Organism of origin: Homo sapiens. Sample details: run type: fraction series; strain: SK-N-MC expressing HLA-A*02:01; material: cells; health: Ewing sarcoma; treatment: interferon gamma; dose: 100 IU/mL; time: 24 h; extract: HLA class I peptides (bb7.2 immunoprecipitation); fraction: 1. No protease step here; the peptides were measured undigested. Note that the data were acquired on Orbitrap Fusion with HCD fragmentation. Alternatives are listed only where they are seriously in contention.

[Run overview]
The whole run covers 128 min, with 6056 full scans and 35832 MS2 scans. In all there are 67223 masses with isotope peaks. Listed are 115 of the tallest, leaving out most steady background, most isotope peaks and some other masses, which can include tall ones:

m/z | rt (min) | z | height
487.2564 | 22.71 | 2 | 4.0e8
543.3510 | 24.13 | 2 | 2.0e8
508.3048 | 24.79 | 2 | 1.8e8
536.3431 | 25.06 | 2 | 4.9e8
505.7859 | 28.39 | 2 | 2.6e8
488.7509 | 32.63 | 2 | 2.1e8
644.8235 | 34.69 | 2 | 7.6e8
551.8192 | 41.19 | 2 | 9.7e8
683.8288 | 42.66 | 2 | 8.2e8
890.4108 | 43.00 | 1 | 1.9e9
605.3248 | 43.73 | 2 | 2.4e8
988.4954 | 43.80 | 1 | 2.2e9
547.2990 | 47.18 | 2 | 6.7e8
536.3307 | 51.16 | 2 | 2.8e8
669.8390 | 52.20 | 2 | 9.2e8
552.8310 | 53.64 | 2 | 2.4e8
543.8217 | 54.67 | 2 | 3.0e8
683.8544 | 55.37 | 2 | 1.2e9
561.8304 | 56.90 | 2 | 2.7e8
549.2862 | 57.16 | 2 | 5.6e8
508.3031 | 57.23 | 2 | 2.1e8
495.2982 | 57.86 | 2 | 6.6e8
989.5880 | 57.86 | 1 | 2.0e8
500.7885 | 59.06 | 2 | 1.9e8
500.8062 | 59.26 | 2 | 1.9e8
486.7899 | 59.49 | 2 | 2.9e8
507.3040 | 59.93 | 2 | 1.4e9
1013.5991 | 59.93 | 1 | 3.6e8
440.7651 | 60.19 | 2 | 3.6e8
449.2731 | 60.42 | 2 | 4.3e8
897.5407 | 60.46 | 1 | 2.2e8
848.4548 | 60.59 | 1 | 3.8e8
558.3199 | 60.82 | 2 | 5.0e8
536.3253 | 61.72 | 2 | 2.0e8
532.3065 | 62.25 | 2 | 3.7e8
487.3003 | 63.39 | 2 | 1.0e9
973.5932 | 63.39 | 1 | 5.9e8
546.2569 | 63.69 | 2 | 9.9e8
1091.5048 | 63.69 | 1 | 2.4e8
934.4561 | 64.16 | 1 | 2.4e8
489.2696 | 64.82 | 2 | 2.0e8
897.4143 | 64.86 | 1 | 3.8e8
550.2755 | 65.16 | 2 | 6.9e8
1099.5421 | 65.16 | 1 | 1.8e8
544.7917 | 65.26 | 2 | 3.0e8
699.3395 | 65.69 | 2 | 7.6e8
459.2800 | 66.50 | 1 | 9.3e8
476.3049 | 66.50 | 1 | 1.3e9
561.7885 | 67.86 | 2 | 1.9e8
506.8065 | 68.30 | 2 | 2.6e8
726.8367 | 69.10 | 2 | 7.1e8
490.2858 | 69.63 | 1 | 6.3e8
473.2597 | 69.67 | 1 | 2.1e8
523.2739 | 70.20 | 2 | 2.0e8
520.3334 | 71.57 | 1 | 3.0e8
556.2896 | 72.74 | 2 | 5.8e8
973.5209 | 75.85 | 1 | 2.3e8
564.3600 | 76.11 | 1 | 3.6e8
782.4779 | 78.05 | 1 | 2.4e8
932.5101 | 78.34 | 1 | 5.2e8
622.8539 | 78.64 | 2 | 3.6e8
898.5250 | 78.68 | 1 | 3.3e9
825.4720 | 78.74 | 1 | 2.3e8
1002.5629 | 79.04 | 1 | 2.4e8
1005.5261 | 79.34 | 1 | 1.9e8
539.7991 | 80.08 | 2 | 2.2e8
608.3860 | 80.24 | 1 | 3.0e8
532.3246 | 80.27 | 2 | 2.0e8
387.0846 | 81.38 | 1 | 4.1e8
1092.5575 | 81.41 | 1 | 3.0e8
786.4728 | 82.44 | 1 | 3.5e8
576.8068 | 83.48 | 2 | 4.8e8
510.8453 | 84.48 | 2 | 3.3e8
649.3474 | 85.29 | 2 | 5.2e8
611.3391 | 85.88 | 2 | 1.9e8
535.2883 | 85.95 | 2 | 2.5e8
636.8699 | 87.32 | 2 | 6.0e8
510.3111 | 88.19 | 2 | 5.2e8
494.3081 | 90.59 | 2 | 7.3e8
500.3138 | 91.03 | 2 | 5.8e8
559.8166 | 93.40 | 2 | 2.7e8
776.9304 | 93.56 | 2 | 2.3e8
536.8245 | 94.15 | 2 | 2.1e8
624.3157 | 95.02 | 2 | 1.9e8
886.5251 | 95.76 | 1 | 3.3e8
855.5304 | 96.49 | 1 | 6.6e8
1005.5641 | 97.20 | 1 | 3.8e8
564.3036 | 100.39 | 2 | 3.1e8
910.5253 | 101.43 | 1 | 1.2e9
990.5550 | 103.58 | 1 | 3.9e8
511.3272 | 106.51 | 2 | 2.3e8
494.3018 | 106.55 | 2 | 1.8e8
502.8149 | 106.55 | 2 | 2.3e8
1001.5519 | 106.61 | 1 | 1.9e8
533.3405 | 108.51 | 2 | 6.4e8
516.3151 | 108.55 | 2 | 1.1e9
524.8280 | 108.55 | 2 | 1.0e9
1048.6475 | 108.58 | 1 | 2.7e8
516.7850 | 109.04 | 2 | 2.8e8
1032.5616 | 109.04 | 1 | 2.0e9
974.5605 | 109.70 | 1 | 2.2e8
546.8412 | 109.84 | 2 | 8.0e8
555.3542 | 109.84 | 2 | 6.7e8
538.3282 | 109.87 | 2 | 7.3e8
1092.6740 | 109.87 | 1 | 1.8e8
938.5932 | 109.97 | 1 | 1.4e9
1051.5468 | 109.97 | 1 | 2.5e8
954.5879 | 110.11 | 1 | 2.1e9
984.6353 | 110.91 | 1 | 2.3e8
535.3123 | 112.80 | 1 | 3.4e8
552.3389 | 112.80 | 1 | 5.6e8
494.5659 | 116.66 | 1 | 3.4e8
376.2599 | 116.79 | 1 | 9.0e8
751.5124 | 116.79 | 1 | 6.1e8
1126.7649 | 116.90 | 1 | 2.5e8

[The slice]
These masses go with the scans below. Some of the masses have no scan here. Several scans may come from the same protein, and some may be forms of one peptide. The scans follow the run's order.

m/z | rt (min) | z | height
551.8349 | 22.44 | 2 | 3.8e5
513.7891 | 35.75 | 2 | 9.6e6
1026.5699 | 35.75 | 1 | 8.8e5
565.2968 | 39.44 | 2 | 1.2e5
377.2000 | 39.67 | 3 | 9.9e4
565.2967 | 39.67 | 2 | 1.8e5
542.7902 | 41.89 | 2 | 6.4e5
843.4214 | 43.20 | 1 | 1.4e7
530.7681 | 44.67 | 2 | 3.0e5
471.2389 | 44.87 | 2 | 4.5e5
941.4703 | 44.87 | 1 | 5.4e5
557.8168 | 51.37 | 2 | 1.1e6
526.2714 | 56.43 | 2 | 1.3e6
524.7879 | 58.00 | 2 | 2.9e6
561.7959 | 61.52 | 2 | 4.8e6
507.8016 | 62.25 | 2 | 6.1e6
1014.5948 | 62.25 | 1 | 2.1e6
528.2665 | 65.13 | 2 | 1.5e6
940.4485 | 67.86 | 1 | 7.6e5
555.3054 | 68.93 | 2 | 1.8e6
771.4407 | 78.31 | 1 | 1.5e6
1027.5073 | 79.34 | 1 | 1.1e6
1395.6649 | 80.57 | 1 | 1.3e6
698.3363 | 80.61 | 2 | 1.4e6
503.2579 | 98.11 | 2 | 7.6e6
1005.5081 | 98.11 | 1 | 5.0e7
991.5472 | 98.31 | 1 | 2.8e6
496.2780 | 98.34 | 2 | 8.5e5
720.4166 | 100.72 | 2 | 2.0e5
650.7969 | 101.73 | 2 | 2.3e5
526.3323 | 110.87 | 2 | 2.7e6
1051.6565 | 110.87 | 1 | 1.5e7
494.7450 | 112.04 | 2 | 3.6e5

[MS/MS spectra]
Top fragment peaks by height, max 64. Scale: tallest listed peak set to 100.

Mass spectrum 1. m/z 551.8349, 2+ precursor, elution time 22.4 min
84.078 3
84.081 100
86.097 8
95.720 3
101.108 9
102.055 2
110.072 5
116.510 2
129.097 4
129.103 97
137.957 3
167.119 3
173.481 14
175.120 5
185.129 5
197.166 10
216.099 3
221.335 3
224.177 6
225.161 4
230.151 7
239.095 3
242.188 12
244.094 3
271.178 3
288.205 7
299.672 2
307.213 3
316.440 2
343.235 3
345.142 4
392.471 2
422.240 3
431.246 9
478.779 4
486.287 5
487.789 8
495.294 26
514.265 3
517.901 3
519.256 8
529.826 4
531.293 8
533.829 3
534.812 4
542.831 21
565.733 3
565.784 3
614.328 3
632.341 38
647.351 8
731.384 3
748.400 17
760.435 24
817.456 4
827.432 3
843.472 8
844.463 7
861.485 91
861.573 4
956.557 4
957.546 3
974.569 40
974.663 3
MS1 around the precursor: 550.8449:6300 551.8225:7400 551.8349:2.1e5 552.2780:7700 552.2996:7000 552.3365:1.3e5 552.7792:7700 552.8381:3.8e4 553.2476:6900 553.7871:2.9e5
Fragment assignments: 288.205 -> y2+ +RL, 531.293 -> y4+ +NE, 632.341 -> y5+ +T, 760.435 -> y6+ +K, 861.485 -> y7+ +T, 431.246 -> y7++, 974.569 -> y8+ +L, 487.789 -> y8++, 242.188 -> b2+ +KL, 343.235 -> b3+ +T, 486.287 -> b8++, 271.178 -> y2-NH3+, 514.265 -> y4-NH3+, 614.328 -> y5-H2O+, 843.472 -> y7-H2O+, 844.463 -> y7-NH3+, 422.240 -> y7-H2O++, 956.557 -> y8-H2O+, 957.546 -> y8-NH3+, 478.779 -> y8-H2O++, 224.177 -> b2-H2O+, 225.161 -> b2-NH3+, 101.108 -> a1+, 542.831 -> p-H2O++, 216.099 -> internal-TN, 230.151 -> internal-TK, 244.094 -> internal-NE, 345.142 -> internal-TNE, 84.081 -> K-NH3 immonium, 86.097 -> L/I immonium, 102.055 -> E immonium
Ranking:
1. KLTKTNERL (confident)
Protein: Ankyrin repeat domain-containing protein 26 (ANKRD26, Q9UPS8)

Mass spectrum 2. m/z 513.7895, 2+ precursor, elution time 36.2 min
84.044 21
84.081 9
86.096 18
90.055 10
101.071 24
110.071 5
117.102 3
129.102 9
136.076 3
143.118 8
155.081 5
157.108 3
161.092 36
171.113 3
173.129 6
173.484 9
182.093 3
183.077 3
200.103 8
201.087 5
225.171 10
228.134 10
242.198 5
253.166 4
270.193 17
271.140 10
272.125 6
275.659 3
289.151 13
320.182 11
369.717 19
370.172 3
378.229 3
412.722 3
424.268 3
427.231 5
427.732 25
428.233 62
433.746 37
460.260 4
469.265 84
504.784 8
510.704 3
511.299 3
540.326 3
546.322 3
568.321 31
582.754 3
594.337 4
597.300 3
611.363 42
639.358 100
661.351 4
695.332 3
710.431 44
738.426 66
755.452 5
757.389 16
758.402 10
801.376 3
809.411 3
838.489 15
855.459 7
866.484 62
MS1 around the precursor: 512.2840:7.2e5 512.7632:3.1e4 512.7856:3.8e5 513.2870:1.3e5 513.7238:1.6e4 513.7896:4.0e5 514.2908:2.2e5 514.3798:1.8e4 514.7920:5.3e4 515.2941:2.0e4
Fragment assignments: 90.055 -> y1+ +A, 161.092 -> y2+ +A, 289.151 -> y3+ +Q, 757.389 -> y9+, 270.193 -> b2+ +RL, 424.268 -> b4+ +PG, 511.299 -> b5+ +S, 568.321 -> b6+ +G, 639.358 -> b7+ +A, 320.182 -> b7++, 738.426 -> b8+ +V, 369.717 -> b8++, 866.484 -> b9+ +Q, 433.746 -> b9++, 469.265 -> b10++ +A, 271.140 -> y3-H2O+, 272.125 -> y3-NH3+, 253.166 -> b2-NH3+, 275.659 -> b6-H2O++, 460.260 -> b10-H2O++, 242.198 -> a2+, 540.326 -> a6+, 611.363 -> a7+, 710.431 -> a8+, 838.489 -> a9+, 504.784 -> p-H2O++, 143.118 -> internal-AV-CO, 155.081 -> internal-PG, 171.113 -> internal-AV, 200.103 -> internal-QA, 228.134 -> internal-VQ, 370.172 -> internal-PGSGA, 84.044 -> Q-NH3 immonium, 86.096 -> L/I immonium, 101.071 -> Q immonium
Ranking:
1. RLPGSGAVQAA (confident)
Protein: Threonylcarbamoyl-AMP synthase (YRDC, Q86U90)

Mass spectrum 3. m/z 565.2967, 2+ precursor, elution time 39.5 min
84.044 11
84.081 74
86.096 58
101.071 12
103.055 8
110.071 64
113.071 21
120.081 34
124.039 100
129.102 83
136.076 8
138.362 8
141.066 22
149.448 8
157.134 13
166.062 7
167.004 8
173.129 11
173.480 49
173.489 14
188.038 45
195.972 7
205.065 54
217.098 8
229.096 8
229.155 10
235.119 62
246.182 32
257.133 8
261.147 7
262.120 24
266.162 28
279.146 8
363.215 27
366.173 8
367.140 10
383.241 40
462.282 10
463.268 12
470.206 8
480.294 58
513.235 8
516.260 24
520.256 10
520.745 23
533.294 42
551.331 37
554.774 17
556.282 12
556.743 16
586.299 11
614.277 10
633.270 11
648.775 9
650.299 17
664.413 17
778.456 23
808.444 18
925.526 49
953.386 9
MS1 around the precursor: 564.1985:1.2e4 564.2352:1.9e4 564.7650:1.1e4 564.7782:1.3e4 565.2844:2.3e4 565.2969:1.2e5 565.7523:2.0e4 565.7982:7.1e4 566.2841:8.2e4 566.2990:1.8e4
Fragment assignments: 246.182 -> y2+ +KV, 383.241 -> y3+ +H, 480.294 -> y4+ +P, 551.331 -> y5+ +A, 664.413 -> y6+ +I, 778.456 -> y7+ +N, 925.526 -> y8+ +F, 463.268 -> y8++, 205.065 -> b2+ +GM(+15.99), 650.299 -> b6+, 229.155 -> y2-NH3+, 462.282 -> y4-H2O+, 141.066 -> b2-CH4SO+, 586.299 -> b6-CH4SO+, 633.270 -> b6-NH3+, 533.294 -> p-CH4SO++, 363.215 -> internal-PHK, 84.081 -> K-NH3 immonium, 86.096 -> L/I immonium, 110.071 -> H immonium, 120.081 -> F immonium
Ranking:
1. GM(+15.99)FNIAPHKV (confident)
Protein: Collagen alpha-6(VI) chain (COL6A6, A6NMZ7)

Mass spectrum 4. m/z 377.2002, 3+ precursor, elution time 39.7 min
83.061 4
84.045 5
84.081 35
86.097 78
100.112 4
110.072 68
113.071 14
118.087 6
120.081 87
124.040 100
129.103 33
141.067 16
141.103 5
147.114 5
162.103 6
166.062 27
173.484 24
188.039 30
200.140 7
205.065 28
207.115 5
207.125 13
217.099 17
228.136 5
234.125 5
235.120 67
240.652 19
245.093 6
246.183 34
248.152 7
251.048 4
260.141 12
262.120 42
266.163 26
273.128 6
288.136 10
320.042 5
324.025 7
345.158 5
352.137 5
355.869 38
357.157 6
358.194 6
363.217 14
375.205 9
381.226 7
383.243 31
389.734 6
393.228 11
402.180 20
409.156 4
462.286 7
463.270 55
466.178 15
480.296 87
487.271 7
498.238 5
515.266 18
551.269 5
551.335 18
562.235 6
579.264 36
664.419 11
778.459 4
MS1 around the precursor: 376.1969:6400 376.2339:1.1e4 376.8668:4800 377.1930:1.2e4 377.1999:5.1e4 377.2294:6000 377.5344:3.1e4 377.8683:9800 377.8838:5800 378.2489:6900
The same neutral mass as scan 3, at another charge and at about the same time. The peaks in common include scan 3's b2+, y2+, y3+, y4+, y5+, y6+, y7+ and y8++.
Fragment assignments: 118.087 -> y1+ +V, 246.183 -> y2+ +K, 383.243 -> y3+ +H, 480.296 -> y4+ +P, 240.652 -> y4++, 551.335 -> y5+ +A, 664.419 -> y6+ +I, 778.459 -> y7+ +N, 389.734 -> y7++, 463.270 -> y8++ +F, 358.194 -> y9+++ +M(+15.99), 205.065 -> b2+ +GM(+15.99), 352.137 -> b3+ +F, 466.178 -> b4+ +N, 579.264 -> b5+ +I, 462.286 -> y4-H2O+, 141.067 -> b2-CH4SO+, 288.136 -> b3-CH4SO+, 402.180 -> b4-CH4SO+, 515.266 -> b5-CH4SO+, 562.235 -> b5-NH3+, 551.269 -> a5+, 355.869 -> p-CH4SO+++, 200.140 -> internal-NI-CO, 207.125 -> internal-PH-CO, 228.136 -> internal-NI, 234.125 -> internal-FN-CO, 235.120 -> internal-PH, 262.120 -> internal-FN, 266.163 -> internal-HK, 363.217 -> internal-PHK, 375.205 -> internal-FNI, 409.156 -> internal-M(+15.99)FN, 84.081 -> K-NH3 immonium, 86.097 -> L/I immonium, 110.072 -> H immonium, 120.081 -> F immonium
Ranking:
1. GM(+15.99)FNIAPHKV (confident)
Protein: Collagen alpha-6(VI) chain (COL6A6, A6NMZ7)

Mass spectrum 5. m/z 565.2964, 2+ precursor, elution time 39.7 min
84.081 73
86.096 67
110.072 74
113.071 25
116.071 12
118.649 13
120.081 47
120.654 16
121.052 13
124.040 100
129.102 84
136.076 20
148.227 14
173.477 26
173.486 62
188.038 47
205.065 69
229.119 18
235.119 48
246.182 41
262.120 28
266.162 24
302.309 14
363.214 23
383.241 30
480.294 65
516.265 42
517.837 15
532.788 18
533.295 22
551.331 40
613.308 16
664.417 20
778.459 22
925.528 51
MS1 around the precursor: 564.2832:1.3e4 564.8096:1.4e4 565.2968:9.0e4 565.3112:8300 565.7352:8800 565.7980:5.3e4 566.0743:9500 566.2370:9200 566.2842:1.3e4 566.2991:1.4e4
Same neutral mass as scan 4, in a different charge state and at about the same time. Shared peaks include scan 4's b2+, y2+, y3+, y4+, y5+, y6+ and y7+.
Fragment assignments: 246.182 -> y2+ +KV, 383.241 -> y3+ +H, 480.294 -> y4+ +P, 551.331 -> y5+ +A, 664.417 -> y6+ +I, 778.459 -> y7+ +N, 925.528 -> y8+ +F, 205.065 -> b2+ +GM(+15.99), 533.295 -> p-CH4SO++, 235.119 -> internal-PH, 262.120 -> internal-FN, 266.162 -> internal-HK, 363.214 -> internal-PHK, 84.081 -> K-NH3 immonium, 86.096 -> L/I immonium, 110.072 -> H immonium, 120.081 -> F immonium
Ranking:
1. GM(+15.99)FNIAPHKV (confident)
Protein: Collagen alpha-6(VI) chain (COL6A6, A6NMZ7)

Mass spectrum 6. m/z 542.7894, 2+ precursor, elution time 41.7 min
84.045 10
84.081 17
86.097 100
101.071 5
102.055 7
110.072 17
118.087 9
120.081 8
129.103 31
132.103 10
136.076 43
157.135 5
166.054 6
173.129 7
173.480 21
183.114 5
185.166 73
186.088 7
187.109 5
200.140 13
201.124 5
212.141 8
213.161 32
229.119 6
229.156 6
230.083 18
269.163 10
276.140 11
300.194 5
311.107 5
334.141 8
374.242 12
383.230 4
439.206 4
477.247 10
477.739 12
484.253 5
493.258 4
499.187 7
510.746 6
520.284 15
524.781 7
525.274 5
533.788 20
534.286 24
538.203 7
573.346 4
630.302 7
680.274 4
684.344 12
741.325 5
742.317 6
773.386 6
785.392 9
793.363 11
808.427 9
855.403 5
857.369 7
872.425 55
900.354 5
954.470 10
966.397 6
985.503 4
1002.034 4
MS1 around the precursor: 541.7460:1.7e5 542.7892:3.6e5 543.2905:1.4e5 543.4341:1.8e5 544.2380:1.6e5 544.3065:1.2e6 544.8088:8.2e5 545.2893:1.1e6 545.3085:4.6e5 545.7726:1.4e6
Fragment assignments: 132.103 -> y1+ +L, 374.242 -> y3+ +KN, 684.344 -> y5+ +YM(+15.99), 785.392 -> y6+ +T, 872.425 -> y7+ +S, 985.503 -> y8+ +L, 493.258 -> y8++, 213.161 -> b2+ +VL, 300.194 -> b3+ +S, 477.247 -> b8++, 229.119 -> y2-NH3+, 808.427 -> y7-CH4SO+, 855.403 -> y7-NH3+, 484.253 -> y8-H2O++, 383.230 -> b4-H2O+, 185.166 -> a2+, 533.788 -> p-H2O++, 173.129 -> internal-LS-CO, 183.114 -> internal-LS-H2O, 201.124 -> internal-LS, 276.140 -> internal-M(+15.99)K, 311.107 -> internal-YM(+15.99), 439.206 -> internal-YM(+15.99)K, 499.187 -> internal-STYM(+15.99), 84.081 -> K-NH3 immonium, 86.097 -> L/I immonium, 136.076 -> Y immonium, 534.286 -> p-H2O++ isotope
Ranking:
1. VLSTYM(+15.99)KNL (confident)
Protein: Dolichyl-diphosphooligosaccharide--protein glycosyltransferase subunit STT3A (STT3A, P46977)

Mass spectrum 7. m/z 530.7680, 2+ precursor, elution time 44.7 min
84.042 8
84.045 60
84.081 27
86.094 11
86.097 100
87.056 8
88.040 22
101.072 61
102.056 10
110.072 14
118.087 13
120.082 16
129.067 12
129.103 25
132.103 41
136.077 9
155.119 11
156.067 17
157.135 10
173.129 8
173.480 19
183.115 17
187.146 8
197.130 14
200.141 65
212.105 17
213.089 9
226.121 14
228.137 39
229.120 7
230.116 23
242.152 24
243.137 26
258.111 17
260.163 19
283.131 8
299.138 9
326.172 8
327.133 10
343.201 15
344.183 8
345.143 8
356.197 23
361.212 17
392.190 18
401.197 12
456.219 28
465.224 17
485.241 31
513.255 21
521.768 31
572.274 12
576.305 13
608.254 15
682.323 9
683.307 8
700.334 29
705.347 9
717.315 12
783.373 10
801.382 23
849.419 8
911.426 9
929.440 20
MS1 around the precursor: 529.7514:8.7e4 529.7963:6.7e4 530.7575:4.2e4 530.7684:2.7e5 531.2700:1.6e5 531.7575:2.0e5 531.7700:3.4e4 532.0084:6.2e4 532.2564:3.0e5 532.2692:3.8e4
Fragment assignments: 132.103 -> y1+ +L, 260.163 -> y2+ +Q, 361.212 -> y3+ +T, 576.305 -> y5+ +SQ, 705.347 -> y6+ +E, 228.137 -> b2+ +NL, 356.197 -> b3+ +Q, 485.241 -> b4+ +E, 572.274 -> b5+ +S, 700.334 -> b6+ +Q, 801.382 -> b7+ +T, 929.440 -> b8+ +Q, 242.152 -> y2-H2O+, 243.137 -> y2-NH3+, 343.201 -> y3-H2O+, 344.183 -> y3-NH3+, 682.323 -> b6-H2O+, 683.307 -> b6-NH3+, 783.373 -> b7-H2O+, 911.426 -> b8-H2O+, 87.056 -> a1+, 200.141 -> a2+, 521.768 -> p-H2O++, 212.105 -> internal-QT-H2O, 230.116 -> internal-QT, 258.111 -> internal-QE, 327.133 -> internal-QES-H2O, 345.143 -> internal-QES, 84.045 -> E-H2O immonium, 86.097 -> L/I immonium, 101.072 -> Q immonium, 102.056 -> E immonium
Ranking:
1. NLQESQTQL (confident)
Protein: Protein bicaudal D homolog 1 (BICD1, Q96G01)

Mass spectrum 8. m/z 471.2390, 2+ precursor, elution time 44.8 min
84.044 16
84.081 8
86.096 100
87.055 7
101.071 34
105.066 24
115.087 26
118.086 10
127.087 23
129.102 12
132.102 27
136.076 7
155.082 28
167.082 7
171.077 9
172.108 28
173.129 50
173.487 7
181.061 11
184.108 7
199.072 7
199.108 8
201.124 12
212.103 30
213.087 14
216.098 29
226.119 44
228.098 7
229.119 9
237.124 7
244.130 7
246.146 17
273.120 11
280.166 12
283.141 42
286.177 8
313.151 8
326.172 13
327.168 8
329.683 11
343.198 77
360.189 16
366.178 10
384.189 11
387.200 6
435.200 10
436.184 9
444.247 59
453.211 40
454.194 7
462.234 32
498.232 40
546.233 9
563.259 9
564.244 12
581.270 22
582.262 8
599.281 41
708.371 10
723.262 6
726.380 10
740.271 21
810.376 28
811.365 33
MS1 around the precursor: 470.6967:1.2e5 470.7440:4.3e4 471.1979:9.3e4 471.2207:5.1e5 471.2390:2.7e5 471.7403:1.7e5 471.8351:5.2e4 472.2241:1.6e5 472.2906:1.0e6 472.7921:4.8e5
Fragment assignments: 132.102 -> y1+ +I, 246.146 -> y2+ +N, 343.198 -> y3+ +P, 444.247 -> y4+ +T, 726.380 -> y7+ +GPQ, 216.098 -> b2+ +SQ, 273.120 -> b3+ +G, 498.232 -> b5+ +PQ, 599.281 -> b6+ +T, 810.376 -> b8+ +PN, 229.119 -> y2-NH3+, 326.172 -> y3-NH3+, 708.371 -> y7-H2O+, 199.072 -> b2-NH3+, 581.270 -> b6-H2O+, 462.234 -> p-H2O++, 127.087 -> internal-GP-CO, 155.082 -> internal-GP, 184.108 -> internal-PN-CO, 199.108 -> internal-TP, 212.103 -> internal-PN, 226.119 -> internal-PQ, 283.141 -> internal-QGP, 313.151 -> internal-TPN, 327.168 -> internal-PQT, 384.189 -> internal-GPQT, 84.044 -> Q-NH3 immonium, 86.096 -> L/I immonium, 87.055 -> N immonium, 101.071 -> Q immonium
Ranking:
1. SQGPQTPNI (confident)
Protein: Protein bicaudal D homolog 1 (BICD1, Q96G01)

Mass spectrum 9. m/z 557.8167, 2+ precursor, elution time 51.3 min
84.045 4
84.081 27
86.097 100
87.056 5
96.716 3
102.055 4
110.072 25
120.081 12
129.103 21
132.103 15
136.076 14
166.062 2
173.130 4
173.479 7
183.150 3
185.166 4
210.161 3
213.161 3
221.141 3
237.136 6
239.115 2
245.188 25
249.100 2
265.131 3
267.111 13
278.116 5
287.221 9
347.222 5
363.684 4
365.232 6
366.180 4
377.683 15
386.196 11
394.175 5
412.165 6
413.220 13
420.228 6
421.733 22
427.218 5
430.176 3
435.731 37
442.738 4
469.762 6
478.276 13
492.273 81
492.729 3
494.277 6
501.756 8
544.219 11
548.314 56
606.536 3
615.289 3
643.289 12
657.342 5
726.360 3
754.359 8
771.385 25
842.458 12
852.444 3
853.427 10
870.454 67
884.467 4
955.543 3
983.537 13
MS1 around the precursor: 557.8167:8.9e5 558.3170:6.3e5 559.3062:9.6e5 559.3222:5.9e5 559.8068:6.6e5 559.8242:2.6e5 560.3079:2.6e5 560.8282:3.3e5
Fragment assignments: 132.103 -> y1+ +L, 245.188 -> y2+ +L, 365.232 -> b3+ +KVH, 494.277 -> b4+ +E, 657.342 -> b5+ +Y, 771.385 -> b6+ +N, 386.196 -> b6++, 870.454 -> b7+ +V, 435.731 -> b7++, 983.537 -> b8+ +L, 492.273 -> b8++, 210.161 -> b2-H2O+, 347.222 -> b3-H2O+, 754.359 -> b6-NH3+, 377.683 -> b6-NH3++, 852.444 -> b7-H2O+, 853.427 -> b7-NH3+, 427.218 -> b7-NH3++, 842.458 -> a7+, 955.543 -> a8+, 185.166 -> internal-VL-CO, 213.161 -> internal-VL, 237.136 -> internal-VH, 239.115 -> internal-HE-CO, 249.100 -> internal-HE-H2O, 267.111 -> internal-HE, 278.116 -> internal-YN, 366.180 -> internal-VHE, 412.165 -> internal-HEY-H2O, 430.176 -> internal-HEY, 544.219 -> internal-HEYN, 84.045 -> E-H2O immonium, 84.081 -> K-NH3 immonium, 86.097 -> L/I immonium, 87.056 -> N immonium, 102.055 -> E immonium, 110.072 -> H immonium, 136.076 -> Y immonium
Ranking:
1. KVHEYNVLL (confident)
Protein: Alpha-2-macroglobulin receptor-associated protein (LRPAP1, P30533)

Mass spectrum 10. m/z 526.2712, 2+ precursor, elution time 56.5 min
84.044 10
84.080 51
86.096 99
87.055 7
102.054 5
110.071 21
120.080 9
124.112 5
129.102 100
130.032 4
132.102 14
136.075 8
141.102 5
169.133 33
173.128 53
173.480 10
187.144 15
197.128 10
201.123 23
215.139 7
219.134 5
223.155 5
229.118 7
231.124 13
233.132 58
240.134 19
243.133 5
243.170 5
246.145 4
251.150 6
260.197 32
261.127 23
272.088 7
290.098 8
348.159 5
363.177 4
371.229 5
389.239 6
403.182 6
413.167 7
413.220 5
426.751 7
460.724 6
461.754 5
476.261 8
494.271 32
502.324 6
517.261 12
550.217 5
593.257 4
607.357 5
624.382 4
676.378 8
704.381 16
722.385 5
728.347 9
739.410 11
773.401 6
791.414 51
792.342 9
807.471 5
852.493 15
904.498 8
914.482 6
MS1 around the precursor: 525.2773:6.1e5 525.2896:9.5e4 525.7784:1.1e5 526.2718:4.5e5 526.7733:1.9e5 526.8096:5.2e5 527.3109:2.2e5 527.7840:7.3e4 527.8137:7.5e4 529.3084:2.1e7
Fragment assignments: 132.102 -> y1+ +L, 260.197 -> y2+ +K, 389.239 -> y3+ +E, 502.324 -> y4+ +L, 704.381 -> y6+ +SD, 791.414 -> y7+ +S, 904.498 -> y8+ +L, 261.127 -> b2+ +M(+15.99)L, 348.159 -> b3+ +S, 550.217 -> b5+ +SD, 792.342 -> b7+ +LE, 460.724 -> b8++ +K, 243.170 -> y2-NH3+, 371.229 -> y3-H2O+, 773.401 -> y7-H2O+, 197.128 -> b2-CH4SO+, 728.347 -> b7-CH4SO+, 233.132 -> a2+, 494.271 -> p-CH4SO++, 517.261 -> p-H2O++, 272.088 -> internal-SSD-H2O, 290.098 -> internal-SSD, 403.182 -> internal-LSSD, 84.044 -> E-H2O immonium, 84.080 -> K-NH3 immonium, 86.096 -> L/I immonium, 102.054 -> E immonium
Ranking:
1. M(+15.99)LSSDLEKL (confident)
Protein: CAP-Gly domain-containing linker protein 1 (CLIP1, P30622)
Probably co-isolated: SLIDKHLNL (2+), giving 201.123 -> b2+, 246.145 -> y2+, 624.382 -> y5+, 739.410 -> y6+, 807.471 -> b7+, 852.493 -> y7+

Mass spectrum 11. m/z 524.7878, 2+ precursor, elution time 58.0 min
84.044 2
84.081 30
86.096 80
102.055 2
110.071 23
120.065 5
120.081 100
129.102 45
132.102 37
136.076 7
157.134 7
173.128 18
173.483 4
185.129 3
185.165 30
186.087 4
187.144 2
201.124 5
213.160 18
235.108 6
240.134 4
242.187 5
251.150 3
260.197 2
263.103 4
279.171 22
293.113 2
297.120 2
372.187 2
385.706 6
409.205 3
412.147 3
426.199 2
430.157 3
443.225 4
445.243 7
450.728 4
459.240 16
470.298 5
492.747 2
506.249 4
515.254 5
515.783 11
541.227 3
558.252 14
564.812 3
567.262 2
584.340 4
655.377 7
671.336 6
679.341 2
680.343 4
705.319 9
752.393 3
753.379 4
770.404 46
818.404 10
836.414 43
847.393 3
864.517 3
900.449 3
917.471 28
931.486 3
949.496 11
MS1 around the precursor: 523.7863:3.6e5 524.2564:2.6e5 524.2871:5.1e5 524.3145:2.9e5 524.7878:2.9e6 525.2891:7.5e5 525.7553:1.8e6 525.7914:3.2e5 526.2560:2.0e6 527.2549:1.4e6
Fragment assignments: 132.102 -> y1+ +L, 279.171 -> y2+ +F, 836.414 -> y7+, 949.496 -> y8+ +L, 213.160 -> b2+ +VL, 470.298 -> b4+ +KE, 584.340 -> b5+ +N, 655.377 -> b6+ +A, 770.404 -> b7+ +D, 385.706 -> b7++, 917.471 -> b8+ +F, 459.240 -> b8++, 818.404 -> y7-H2O+, 931.486 -> y8-H2O+, 752.393 -> b7-H2O+, 753.379 -> b7-NH3+, 900.449 -> b8-NH3+, 450.728 -> b8-NH3++, 185.165 -> a2+, 515.783 -> p-H2O++, 186.087 -> internal-NA, 235.108 -> internal-DF-CO, 242.187 -> internal-LK, 263.103 -> internal-DF, 372.187 -> internal-KEN, 430.157 -> internal-ENAD, 443.225 -> internal-KENA, 84.044 -> E-H2O immonium, 84.081 -> K-NH3 immonium, 86.096 -> L/I immonium, 102.055 -> E immonium, 120.081 -> F immonium
Ranking:
1. VLKENADFL (confident)
Protein: Ankyrin repeat domain-containing protein 12 (ANKRD12, Q6UB98)

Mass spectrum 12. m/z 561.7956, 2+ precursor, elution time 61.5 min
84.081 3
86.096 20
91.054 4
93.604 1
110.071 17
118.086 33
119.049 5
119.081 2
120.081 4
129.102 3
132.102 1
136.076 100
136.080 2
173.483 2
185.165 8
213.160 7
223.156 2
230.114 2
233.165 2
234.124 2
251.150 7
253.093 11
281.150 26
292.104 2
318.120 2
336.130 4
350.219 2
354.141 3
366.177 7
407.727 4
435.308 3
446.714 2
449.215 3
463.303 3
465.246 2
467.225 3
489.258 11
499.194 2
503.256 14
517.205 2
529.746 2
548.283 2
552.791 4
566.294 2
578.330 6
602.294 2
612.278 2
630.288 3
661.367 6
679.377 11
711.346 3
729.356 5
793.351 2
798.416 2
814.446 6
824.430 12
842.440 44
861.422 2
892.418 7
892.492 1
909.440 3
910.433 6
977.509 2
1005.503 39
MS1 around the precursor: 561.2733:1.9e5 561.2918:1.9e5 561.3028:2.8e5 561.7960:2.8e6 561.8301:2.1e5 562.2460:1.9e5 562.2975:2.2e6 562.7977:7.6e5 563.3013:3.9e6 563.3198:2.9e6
Fragment assignments: 118.086 -> y1+ +V, 281.150 -> y2+ +Y, 910.433 -> y7+, 213.160 -> b2+ +IV, 463.303 -> b4+ +LH, 578.330 -> b5+ +D, 679.377 -> b6+ +T, 842.440 -> b7+ +Y, 1005.503 -> b8+ +Y, 503.256 -> b8++, 892.418 -> y7-H2O+, 446.714 -> y7-H2O++, 661.367 -> b6-H2O+, 824.430 -> b7-H2O+, 185.165 -> a2+, 435.308 -> a4+, 814.446 -> a7+, 977.509 -> a8+, 552.791 -> p-H2O++, 223.156 -> internal-LH-CO, 251.150 -> internal-LH, 253.093 -> internal-HD, 336.130 -> internal-HDT-H2O, 350.219 -> internal-VLH, 354.141 -> internal-HDT, 366.177 -> internal-LHD, 465.246 -> internal-VLHD, 467.225 -> internal-LHDT, 517.205 -> internal-HDTY, 86.096 -> L/I immonium, 110.071 -> H immonium, 136.076 -> Y immonium
Ranking:
1. IVLHDTYYV (confident)
Protein: Cytochrome c oxidase subunit 1 (MT-CO1, P00395)

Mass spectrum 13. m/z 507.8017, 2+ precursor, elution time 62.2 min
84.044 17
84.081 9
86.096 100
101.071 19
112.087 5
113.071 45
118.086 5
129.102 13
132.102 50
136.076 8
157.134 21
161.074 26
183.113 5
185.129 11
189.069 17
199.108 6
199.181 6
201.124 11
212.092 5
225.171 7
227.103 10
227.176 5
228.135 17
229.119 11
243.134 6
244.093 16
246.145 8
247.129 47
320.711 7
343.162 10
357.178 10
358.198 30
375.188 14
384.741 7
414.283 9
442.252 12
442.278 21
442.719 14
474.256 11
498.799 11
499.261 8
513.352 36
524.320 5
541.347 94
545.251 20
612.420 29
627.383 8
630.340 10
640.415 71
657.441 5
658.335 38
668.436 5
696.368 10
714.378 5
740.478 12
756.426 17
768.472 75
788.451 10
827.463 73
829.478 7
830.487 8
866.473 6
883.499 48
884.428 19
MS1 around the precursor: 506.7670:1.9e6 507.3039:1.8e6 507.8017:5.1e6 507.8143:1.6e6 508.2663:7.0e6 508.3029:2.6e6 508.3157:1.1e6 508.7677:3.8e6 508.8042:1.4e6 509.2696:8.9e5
Fragment assignments: 132.102 -> y1+ +L, 247.129 -> y2+ +D, 375.188 -> y3+ +Q, 474.256 -> y4+ +V, 442.278 -> b4+, 541.347 -> b5+ +V, 640.415 -> b6+ +V, 320.711 -> b6++, 768.472 -> b7+ +Q, 384.741 -> b7++, 883.499 -> b8+ +D, 442.252 -> b8++, 229.119 -> y2-H2O+, 357.178 -> y3-H2O+, 524.320 -> b5-NH3+, 866.473 -> b8-NH3+, 414.283 -> a4+, 513.352 -> a5+, 612.420 -> a6+, 740.478 -> a7+, 498.799 -> p-H2O++, 228.135 -> internal-VQ, 244.093 -> internal-QD, 343.162 -> internal-VQD, 84.044 -> Q-NH3 immonium, 86.096 -> L/I immonium, 101.071 -> Q immonium, 112.087 -> R-NH3 immonium
Ranking:
1. RLTAVVQDL (confident)
Protein: Protein bicaudal D homolog 1 (BICD1, Q96G01)
Probably co-isolated: GMAERIPEL (2+), giving 189.069 -> b2+, 358.198 -> y3+, 545.251 -> b5+, 627.383 -> y5+, 658.335 -> b6+, 756.426 -> y6+, 827.463 -> y7+, 884.428 -> b8+

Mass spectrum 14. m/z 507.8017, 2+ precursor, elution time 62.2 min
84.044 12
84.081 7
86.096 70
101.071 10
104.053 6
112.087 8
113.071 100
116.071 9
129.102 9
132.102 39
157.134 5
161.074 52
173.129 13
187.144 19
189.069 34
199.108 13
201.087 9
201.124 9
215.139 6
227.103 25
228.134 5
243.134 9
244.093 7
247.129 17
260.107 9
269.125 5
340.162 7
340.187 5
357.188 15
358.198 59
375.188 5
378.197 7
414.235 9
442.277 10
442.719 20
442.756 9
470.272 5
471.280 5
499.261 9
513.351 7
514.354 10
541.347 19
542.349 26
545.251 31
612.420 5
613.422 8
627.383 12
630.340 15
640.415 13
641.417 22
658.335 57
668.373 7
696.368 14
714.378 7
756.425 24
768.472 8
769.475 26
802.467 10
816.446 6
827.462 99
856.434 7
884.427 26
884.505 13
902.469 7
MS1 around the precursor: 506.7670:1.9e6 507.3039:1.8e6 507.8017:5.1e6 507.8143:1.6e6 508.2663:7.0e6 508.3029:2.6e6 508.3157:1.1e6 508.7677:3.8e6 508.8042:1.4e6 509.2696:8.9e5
Same precursor as scan 13 and at about the same time. Shared peaks include scan 13's b4+, b5+, b6+, b7+, y1+, y2+ and y3+.
Fragment assignments: 132.102 -> y1+ +L, 247.129 -> y2+ +D, 375.188 -> y3+ +Q, 442.277 -> b4+, 541.347 -> b5+ +V, 640.415 -> b6+ +V, 768.472 -> b7+ +Q, 513.351 -> a5+, 612.420 -> a6+, 84.044 -> Q-NH3 immonium, 86.096 -> L/I immonium, 101.071 -> Q immonium, 112.087 -> R-NH3 immonium
Ranking:
1. RLTAVVQDL (confident)
Protein: Protein bicaudal D homolog 1 (BICD1, Q96G01)
Probably co-isolated: GMAERIPEL (2+), giving 189.069 -> b2+, 260.107 -> b3+, 358.198 -> y3+, 471.280 -> y4+, 545.251 -> b5+, 627.383 -> y5+, 658.335 -> b6+, 756.425 -> y6+, 827.462 -> y7+, 884.427 -> b8+

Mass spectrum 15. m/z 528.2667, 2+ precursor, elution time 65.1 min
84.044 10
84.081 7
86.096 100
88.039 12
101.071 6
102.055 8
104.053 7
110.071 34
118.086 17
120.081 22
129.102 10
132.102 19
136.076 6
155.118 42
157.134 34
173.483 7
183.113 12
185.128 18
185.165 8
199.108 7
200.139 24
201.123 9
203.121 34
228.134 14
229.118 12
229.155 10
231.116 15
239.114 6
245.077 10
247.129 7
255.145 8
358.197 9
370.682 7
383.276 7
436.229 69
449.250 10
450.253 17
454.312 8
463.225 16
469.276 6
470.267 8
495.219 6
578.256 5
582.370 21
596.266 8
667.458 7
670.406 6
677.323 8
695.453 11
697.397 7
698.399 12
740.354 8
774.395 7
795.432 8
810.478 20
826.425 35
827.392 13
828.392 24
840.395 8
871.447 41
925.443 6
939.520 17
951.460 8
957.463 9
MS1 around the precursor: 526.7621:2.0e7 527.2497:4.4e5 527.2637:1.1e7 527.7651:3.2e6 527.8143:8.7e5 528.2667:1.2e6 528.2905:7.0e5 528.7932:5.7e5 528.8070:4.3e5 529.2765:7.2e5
Fragment assignments: none made
Ranking: not identified

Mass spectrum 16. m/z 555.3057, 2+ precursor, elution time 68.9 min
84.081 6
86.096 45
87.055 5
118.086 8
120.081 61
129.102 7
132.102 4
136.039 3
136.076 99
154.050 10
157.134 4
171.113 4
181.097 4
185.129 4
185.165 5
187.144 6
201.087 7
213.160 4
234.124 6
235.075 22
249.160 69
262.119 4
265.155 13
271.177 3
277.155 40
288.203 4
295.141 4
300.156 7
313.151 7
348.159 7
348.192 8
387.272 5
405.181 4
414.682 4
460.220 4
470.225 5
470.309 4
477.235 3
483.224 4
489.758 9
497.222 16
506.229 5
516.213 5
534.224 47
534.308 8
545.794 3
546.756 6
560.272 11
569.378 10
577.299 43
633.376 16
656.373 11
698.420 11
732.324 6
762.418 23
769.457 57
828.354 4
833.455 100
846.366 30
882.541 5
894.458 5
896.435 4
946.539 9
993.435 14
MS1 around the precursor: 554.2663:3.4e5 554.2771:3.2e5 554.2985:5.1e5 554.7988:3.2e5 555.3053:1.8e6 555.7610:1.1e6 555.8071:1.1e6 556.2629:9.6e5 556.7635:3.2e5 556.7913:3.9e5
Fragment assignments: 132.102 -> y1+ +L, 288.203 -> y2+ +R, 387.272 -> y3+ +V, 534.308 -> y4+ +M(+15.99), 633.376 -> y5+ +V, 762.418 -> y6+ +E, 833.455 -> y7+ +A, 946.539 -> y8+ +L, 277.155 -> b2+ +YL, 348.192 -> b3+ +A, 477.235 -> b4+ +E, 489.758 -> b8++, 271.177 -> y2-NH3+, 470.309 -> y4-CH4SO+, 569.378 -> y5-CH4SO+, 698.420 -> y6-CH4SO+, 769.457 -> y7-CH4SO+, 882.541 -> y8-CH4SO+, 249.160 -> a2+, 157.134 -> internal-LA-CO, 185.129 -> internal-LA, 201.087 -> internal-AE, 300.156 -> internal-AEV, 86.096 -> L/I immonium, 136.076 -> Y immonium
Ranking:
1. YLAEVM(+15.99)VRL (confident)
Protein: Solute carrier family 41 member 3 (SLC41A3, Q96GZ6)
Probably co-isolated: SM(+15.99)IGEPTNFV (2+), giving 118.086 -> y1+, 235.075 -> b2+, 265.155 -> y2+, 348.159 -> b3+, 405.181 -> b4+, 534.224 -> b5+, 577.299 -> y5+, 732.324 -> b7+, 846.366 -> b8+, 993.435 -> b9+

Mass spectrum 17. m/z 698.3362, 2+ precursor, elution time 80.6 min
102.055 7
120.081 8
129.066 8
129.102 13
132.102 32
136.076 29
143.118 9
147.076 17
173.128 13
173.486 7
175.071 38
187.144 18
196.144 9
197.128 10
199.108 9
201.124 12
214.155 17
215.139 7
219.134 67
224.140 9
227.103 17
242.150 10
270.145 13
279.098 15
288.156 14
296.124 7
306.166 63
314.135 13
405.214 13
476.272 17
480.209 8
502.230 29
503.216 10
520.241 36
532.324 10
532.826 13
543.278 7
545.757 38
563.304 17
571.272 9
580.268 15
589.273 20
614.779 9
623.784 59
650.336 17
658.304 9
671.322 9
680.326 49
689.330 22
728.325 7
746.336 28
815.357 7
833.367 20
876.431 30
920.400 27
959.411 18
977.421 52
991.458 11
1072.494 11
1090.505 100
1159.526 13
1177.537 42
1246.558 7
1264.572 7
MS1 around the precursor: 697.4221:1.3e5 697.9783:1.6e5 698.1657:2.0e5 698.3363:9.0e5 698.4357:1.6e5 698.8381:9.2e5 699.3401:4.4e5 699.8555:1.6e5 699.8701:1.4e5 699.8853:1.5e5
Fragment assignments: 132.102 -> y1+ +L, 219.134 -> y2+ +S, 306.166 -> y3+ +S, 476.272 -> y5+ +GI, 563.304 -> y6+ +S, 650.336 -> y7+ +S, 876.431 -> y9+ +PE, 991.458 -> y10+ +D, 242.150 -> b2+ +QL, 405.214 -> b3+ +Y, 520.241 -> b4+ +D, 746.336 -> b6+ +PE, 833.367 -> b7+ +S, 920.400 -> b8+ +S, 977.421 -> b9+ +G, 1090.505 -> b10+ +I, 1177.537 -> b11+ +S, 1264.572 -> b12+ +S, 201.124 -> y2-H2O+, 288.156 -> y3-H2O+, 224.140 -> b2-H2O+, 502.230 -> b4-H2O+, 503.216 -> b4-NH3+, 728.325 -> b6-H2O+, 815.357 -> b7-H2O+, 959.411 -> b9-H2O+, 1072.494 -> b10-H2O+, 1159.526 -> b11-H2O+, 1246.558 -> b12-H2O+, 214.155 -> a2+, 689.330 -> p-H2O++, 147.076 -> internal-SS-CO, 175.071 -> internal-SS, 199.108 -> internal-PE-CO, 227.103 -> internal-PE, 279.098 -> internal-YD, 296.124 -> internal-PES-H2O, 314.135 -> internal-PES, 571.272 -> internal-PESSGI, 102.055 -> E immonium, 136.076 -> Y immonium
Ranking:
1. QLYDPESSGISSL (confident)
Protein: DNA damage-binding protein 2 (DDB2, Q92466)

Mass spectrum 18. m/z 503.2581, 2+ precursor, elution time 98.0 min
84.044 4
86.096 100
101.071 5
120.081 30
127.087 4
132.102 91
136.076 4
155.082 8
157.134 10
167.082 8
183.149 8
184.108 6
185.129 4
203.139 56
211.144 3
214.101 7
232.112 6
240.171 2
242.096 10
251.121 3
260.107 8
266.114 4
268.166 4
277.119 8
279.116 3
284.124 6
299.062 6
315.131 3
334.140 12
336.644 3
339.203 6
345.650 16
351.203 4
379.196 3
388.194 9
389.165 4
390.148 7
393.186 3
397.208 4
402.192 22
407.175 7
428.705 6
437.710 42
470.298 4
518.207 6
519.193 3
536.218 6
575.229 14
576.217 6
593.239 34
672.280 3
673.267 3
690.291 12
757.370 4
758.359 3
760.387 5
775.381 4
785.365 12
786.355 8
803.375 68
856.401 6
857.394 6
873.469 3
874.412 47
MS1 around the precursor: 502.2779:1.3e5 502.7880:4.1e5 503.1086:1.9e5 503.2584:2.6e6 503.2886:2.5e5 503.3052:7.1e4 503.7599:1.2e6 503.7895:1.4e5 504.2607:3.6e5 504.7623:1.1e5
Fragment assignments: 132.102 -> y1+ +L, 203.139 -> y2+ +A, 470.298 -> y5+ +GPL, 260.107 -> b2+ +QM, 407.175 -> b3+ +F, 536.218 -> b4+ +E, 593.239 -> b5+ +G, 690.291 -> b6+ +P, 803.375 -> b7+ +L, 874.412 -> b8+ +A, 185.129 -> y2-H2O+, 242.096 -> b2-H2O+, 389.165 -> b3-H2O+, 390.148 -> b3-NH3+, 518.207 -> b4-H2O+, 519.193 -> b4-NH3+, 575.229 -> b5-H2O+, 576.217 -> b5-NH3+, 672.280 -> b6-H2O+, 673.267 -> b6-NH3+, 785.365 -> b7-H2O+, 786.355 -> b7-NH3+, 856.401 -> b8-H2O+, 857.394 -> b8-NH3+, 101.071 -> a1+, 232.112 -> a2+, 775.381 -> a7+, 127.087 -> internal-GP-CO, 155.082 -> internal-GP, 183.149 -> internal-PL-CO, 211.144 -> internal-PL, 251.121 -> internal-MF-CO, 266.114 -> internal-EGP-H2O, 268.166 -> internal-GPL, 277.119 -> internal-FE, 279.116 -> internal-MF, 284.124 -> internal-EGP, 334.140 -> internal-FEG, 339.203 -> internal-GPLA, 397.208 -> internal-EGPL, 84.044 -> E-H2O immonium, 86.096 -> L/I immonium, 120.081 -> F immonium
Ranking:
1. QMFEGPLAL (confident)
Protein: Threonylcarbamoyl-AMP synthase (YRDC, Q86U90)

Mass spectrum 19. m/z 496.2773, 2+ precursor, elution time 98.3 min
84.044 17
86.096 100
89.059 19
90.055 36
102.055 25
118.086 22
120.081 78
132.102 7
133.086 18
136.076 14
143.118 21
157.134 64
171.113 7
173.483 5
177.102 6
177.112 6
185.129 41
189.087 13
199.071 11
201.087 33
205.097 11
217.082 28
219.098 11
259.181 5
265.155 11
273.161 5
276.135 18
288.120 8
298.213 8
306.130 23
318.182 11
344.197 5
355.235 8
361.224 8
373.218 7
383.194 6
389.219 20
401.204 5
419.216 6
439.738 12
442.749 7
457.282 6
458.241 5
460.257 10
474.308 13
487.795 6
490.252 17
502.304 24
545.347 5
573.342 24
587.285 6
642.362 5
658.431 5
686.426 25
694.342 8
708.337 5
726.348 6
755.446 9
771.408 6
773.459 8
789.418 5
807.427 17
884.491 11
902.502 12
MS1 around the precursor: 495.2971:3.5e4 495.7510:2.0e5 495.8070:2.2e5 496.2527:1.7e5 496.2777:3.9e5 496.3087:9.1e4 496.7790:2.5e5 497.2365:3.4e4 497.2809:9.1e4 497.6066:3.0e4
Fragment assignments: 90.055 -> y1+ +A, 219.098 -> y2+ +E, 306.130 -> y3+ +S, 419.216 -> y4+ +L, 490.252 -> y5+ +A, 694.342 -> y7+ +GF, 807.427 -> y8+ +L, 185.129 -> b2+ +AI, 298.213 -> b3+ +L, 355.235 -> b4+ +G, 502.304 -> b5+ +F, 573.342 -> b6+ +A, 686.426 -> b7+ +L, 773.459 -> b8+ +S, 902.502 -> b9+ +E, 201.087 -> y2-H2O+, 288.120 -> y3-H2O+, 401.204 -> y4-H2O+, 789.418 -> y8-H2O+, 755.446 -> b8-H2O+, 884.491 -> b9-H2O+, 157.134 -> a2+, 474.308 -> a5+, 545.347 -> a6+, 658.431 -> a7+, 143.118 -> internal-LG-CO, 171.113 -> internal-LG, 177.102 -> internal-GF-CO, 189.087 -> internal-SE-CO, 199.071 -> internal-SE-H2O, 205.097 -> internal-GF, 217.082 -> internal-SE, 276.135 -> internal-GFA, 318.182 -> internal-LGF, 389.219 -> internal-LGFA, 84.044 -> E-H2O immonium, 86.096 -> L/I immonium, 102.055 -> E immonium, 120.081 -> F immonium
Ranking:
1. AILGFALSEA (confident)
Protein: ATP synthase F(0) complex subunit C1, mitochondrial (ATP5MC1, P05496) (or a close relative)

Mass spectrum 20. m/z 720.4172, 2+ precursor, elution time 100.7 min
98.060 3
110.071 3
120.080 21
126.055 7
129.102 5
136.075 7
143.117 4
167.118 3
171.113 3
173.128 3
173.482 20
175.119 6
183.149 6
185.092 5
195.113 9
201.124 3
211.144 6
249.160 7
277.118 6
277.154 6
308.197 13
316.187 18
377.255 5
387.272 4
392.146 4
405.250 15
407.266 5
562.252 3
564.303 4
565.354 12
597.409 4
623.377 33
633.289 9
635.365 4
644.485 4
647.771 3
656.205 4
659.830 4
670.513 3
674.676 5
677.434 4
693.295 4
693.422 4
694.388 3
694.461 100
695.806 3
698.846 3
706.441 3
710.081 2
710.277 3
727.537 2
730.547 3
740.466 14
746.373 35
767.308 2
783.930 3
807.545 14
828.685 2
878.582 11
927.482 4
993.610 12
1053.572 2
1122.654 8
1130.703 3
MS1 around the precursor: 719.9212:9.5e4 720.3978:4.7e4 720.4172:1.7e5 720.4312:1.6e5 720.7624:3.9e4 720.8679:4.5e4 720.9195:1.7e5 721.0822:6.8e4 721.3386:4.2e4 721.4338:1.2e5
Fragment assignments: 175.119 -> y1+ +R, 387.272 -> y3+ +VL, 597.409 -> y5+ +PI, 694.461 -> y6+ +P, 807.545 -> y7+ +L, 878.582 -> y8+ +A, 993.610 -> y9+ +D, 1122.654 -> y10+ +E, 635.365 -> y11++ +F, 171.113 -> b2+ +GL, 562.252 -> b5+ +FED, 633.289 -> b6+ +A, 746.373 -> b7+ +L, 1053.572 -> b10+ +PPI, 677.434 -> y6-NH3+, 143.117 -> a2+, 167.118 -> internal-PP-CO, 183.149 -> internal-LP-CO, 195.113 -> internal-PP, 211.144 -> internal-LP, 277.118 -> internal-FE, 308.197 -> internal-LPP, 392.146 -> internal-FED, 407.266 -> internal-PPIV, 120.080 -> F immonium
Ranking:
1. GLFEDALPPIVLR (confident)
Protein: Winged helix repair factor 1 (WHR1, P49842)

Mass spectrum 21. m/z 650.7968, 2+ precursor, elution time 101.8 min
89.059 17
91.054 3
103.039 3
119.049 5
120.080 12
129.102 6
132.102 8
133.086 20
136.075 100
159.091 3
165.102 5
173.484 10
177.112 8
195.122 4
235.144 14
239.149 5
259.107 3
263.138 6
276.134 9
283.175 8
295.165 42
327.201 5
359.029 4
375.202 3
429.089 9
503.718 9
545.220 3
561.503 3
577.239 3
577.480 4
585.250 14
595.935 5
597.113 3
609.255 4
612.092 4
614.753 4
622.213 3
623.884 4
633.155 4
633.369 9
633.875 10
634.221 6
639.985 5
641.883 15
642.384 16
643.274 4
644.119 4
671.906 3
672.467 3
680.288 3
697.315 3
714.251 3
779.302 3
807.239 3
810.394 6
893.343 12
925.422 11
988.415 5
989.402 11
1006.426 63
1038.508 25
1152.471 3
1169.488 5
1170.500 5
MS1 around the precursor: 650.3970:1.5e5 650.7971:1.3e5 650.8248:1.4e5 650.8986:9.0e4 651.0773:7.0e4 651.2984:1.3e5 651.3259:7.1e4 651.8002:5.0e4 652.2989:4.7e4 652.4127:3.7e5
Fragment assignments: 132.102 -> y1+ +L, 295.165 -> y2+ +Y, 276.134 -> b2+ +FQ, 577.239 -> b4+ +WD, 779.302 -> b6+ +SD, 893.343 -> b7+ +N, 1006.426 -> b8+ +I, 1169.488 -> b9+ +Y, 259.107 -> b2-NH3+, 988.415 -> b8-H2O+, 989.402 -> b8-NH3+, 1152.471 -> b9-NH3+, 120.080 -> F immonium, 136.075 -> Y immonium, 159.091 -> W immonium, 1170.500 -> b9+ isotope
Ranking:
1. FQWDSDNIYL (confident)
Protein: Serine/threonine-protein kinase ULK3 (ULK3, Q6PHR2)

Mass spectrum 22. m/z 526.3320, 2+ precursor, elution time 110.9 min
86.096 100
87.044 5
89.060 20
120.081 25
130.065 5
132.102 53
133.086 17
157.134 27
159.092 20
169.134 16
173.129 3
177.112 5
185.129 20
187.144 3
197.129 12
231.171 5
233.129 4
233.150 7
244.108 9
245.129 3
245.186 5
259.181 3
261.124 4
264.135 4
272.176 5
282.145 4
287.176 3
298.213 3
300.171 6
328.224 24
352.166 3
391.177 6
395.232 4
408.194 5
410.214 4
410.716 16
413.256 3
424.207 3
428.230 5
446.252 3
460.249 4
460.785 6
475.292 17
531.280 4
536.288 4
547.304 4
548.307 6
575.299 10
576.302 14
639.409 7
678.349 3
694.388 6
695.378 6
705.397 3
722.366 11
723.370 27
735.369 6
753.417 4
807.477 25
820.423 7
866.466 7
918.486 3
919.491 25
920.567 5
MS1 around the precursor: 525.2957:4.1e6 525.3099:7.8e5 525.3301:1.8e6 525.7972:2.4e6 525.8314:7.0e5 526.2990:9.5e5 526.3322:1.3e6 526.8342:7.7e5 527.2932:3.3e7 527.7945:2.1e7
Fragment assignments: 132.102 -> y1+ +L, 245.186 -> y2+ +L, 639.409 -> y6+, 300.171 -> b2+ +WL, 413.256 -> b3+ +L, 694.388 -> b6+ +PPS, 807.477 -> b7+ +L, 920.567 -> b8+ +L, 272.176 -> a2+, 264.135 -> internal-PPS-H2O, 282.145 -> internal-PPS, 395.232 -> internal-LPPS, 86.096 -> L/I immonium, 159.092 -> W immonium
Ranking:
1. WLLPPSLLL (fairly confident)
Protein: Cytochrome c oxidase subunit 1 (MT-CO1, P00395)
Probably co-isolated: ALWGFFPVL (2+), giving 185.129 -> b2+, 231.171 -> y2+, 328.224 -> y3+, 428.230 -> b4+, 475.292 -> y4+, 575.299 -> b5+, 722.366 -> b6+, 918.486 -> b8+

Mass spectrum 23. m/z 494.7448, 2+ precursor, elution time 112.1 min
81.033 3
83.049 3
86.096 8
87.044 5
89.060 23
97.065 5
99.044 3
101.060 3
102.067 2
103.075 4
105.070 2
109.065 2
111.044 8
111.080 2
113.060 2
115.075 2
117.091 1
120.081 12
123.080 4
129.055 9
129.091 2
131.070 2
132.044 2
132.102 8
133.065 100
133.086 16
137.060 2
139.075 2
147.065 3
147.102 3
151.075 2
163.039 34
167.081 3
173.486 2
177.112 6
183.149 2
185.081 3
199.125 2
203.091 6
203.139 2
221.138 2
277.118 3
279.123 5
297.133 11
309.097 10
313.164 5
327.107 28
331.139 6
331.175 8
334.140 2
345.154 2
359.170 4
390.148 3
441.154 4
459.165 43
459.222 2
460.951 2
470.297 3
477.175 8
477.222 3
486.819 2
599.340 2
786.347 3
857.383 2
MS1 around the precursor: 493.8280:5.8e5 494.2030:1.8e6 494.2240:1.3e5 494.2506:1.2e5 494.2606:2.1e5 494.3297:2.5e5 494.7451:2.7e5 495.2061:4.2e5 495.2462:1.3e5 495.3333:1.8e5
Against scan 18, the neutral mass is about 17.03 Da lighter. Recurring here: that scan's y1+, y2+ and y5+. Shifted by that mass: that scan's b3+ to 390.148, b7+ to 786.347, b8+ to 857.383.
Fragment assignments: 132.102 -> y1+ +L, 203.139 -> y2+ +A, 470.297 -> y5+ +GPL, 599.340 -> y6+ +E, 390.148 -> b3+ +(-17.03)-QMF, 786.347 -> b7+, 857.383 -> b8+ +A, 86.096 -> L/I immonium, 120.081 -> F immonium
Ranking:
1. (-17.03)-QMFEGPLAL (fairly confident)
Protein: Threonylcarbamoyl-AMP synthase (YRDC, Q86U90)

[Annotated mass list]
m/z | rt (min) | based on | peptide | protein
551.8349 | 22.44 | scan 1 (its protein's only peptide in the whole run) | KLTKTNERL | ANKRD26 (rests on one peptide)
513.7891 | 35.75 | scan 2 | RLPGSGAVQAA | YRDC
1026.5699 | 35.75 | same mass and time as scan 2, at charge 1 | RLPGSGAVQAA | YRDC
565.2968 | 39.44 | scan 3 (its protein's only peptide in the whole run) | GM(+15.99)FNIAPHKV | COL6A6 (rests on one peptide)
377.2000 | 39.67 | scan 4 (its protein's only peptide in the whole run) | GM(+15.99)FNIAPHKV | COL6A6 (rests on one peptide)
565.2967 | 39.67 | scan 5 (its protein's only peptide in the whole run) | GM(+15.99)FNIAPHKV | COL6A6 (rests on one peptide)
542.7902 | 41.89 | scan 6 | VLSTYM(+15.99)KNL | STT3A
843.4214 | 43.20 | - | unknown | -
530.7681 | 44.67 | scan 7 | NLQESQTQL | BICD1
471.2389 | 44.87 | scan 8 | SQGPQTPNI | BICD1
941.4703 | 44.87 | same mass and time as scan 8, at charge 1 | SQGPQTPNI | BICD1
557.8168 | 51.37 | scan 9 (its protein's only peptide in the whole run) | KVHEYNVLL | LRPAP1 (rests on one peptide)
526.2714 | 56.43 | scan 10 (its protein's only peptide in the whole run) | M(+15.99)LSSDLEKL | CLIP1 (rests on one peptide)
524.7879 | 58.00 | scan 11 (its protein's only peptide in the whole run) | VLKENADFL | ANKRD12 (rests on one peptide)
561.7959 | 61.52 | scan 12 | IVLHDTYYV | MT-CO1
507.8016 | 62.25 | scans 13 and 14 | RLTAVVQDL | BICD1
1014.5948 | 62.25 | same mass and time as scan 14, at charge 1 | RLTAVVQDL | BICD1
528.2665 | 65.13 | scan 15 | unknown | -
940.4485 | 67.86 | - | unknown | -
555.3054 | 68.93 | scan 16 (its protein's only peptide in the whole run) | YLAEVM(+15.99)VRL | SLC41A3 (rests on one peptide)
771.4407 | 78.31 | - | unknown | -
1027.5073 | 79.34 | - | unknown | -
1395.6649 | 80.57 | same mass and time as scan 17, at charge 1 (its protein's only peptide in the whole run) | QLYDPESSGISSL | DDB2 (rests on one peptide)
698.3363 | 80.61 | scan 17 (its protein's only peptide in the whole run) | QLYDPESSGISSL | DDB2 (rests on one peptide)
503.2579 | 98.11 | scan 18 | QMFEGPLAL | YRDC
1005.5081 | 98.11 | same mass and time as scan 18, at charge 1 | QMFEGPLAL | YRDC
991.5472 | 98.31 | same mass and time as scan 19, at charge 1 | AILGFALSEA | ATP5MC1 (or a close relative)
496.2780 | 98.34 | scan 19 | AILGFALSEA | ATP5MC1 (or a close relative)
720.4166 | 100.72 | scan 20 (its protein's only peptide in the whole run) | GLFEDALPPIVLR | WHR1 (rests on one peptide)
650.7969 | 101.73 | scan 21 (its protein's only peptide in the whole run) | FQWDSDNIYL | ULK3 (rests on one peptide)
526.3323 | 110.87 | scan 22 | WLLPPSLLL | MT-CO1
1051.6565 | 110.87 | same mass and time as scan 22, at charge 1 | WLLPPSLLL | MT-CO1
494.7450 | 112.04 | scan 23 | (-17.03)-QMFEGPLAL | YRDC

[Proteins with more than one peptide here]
- Scans 2, 18 and 23: 2 peptides of Threonylcarbamoyl-AMP synthase (YRDC, Q86U90). These scans cover residues 49-59 and 185-193 of its 279 residues.
- Scans 7, 8, 13 and 14: 3 peptides of Protein bicaudal D homolog 1 (BICD1, Q96G01). These scans cover residues 132-140, 346-354 and 839-847 of its 975 residues.
- Scans 12 and 22: 2 peptides of Cytochrome c oxidase subunit 1 (MT-CO1, P00395). These scans cover residues 103-111 and 365-373 of its 513 residues.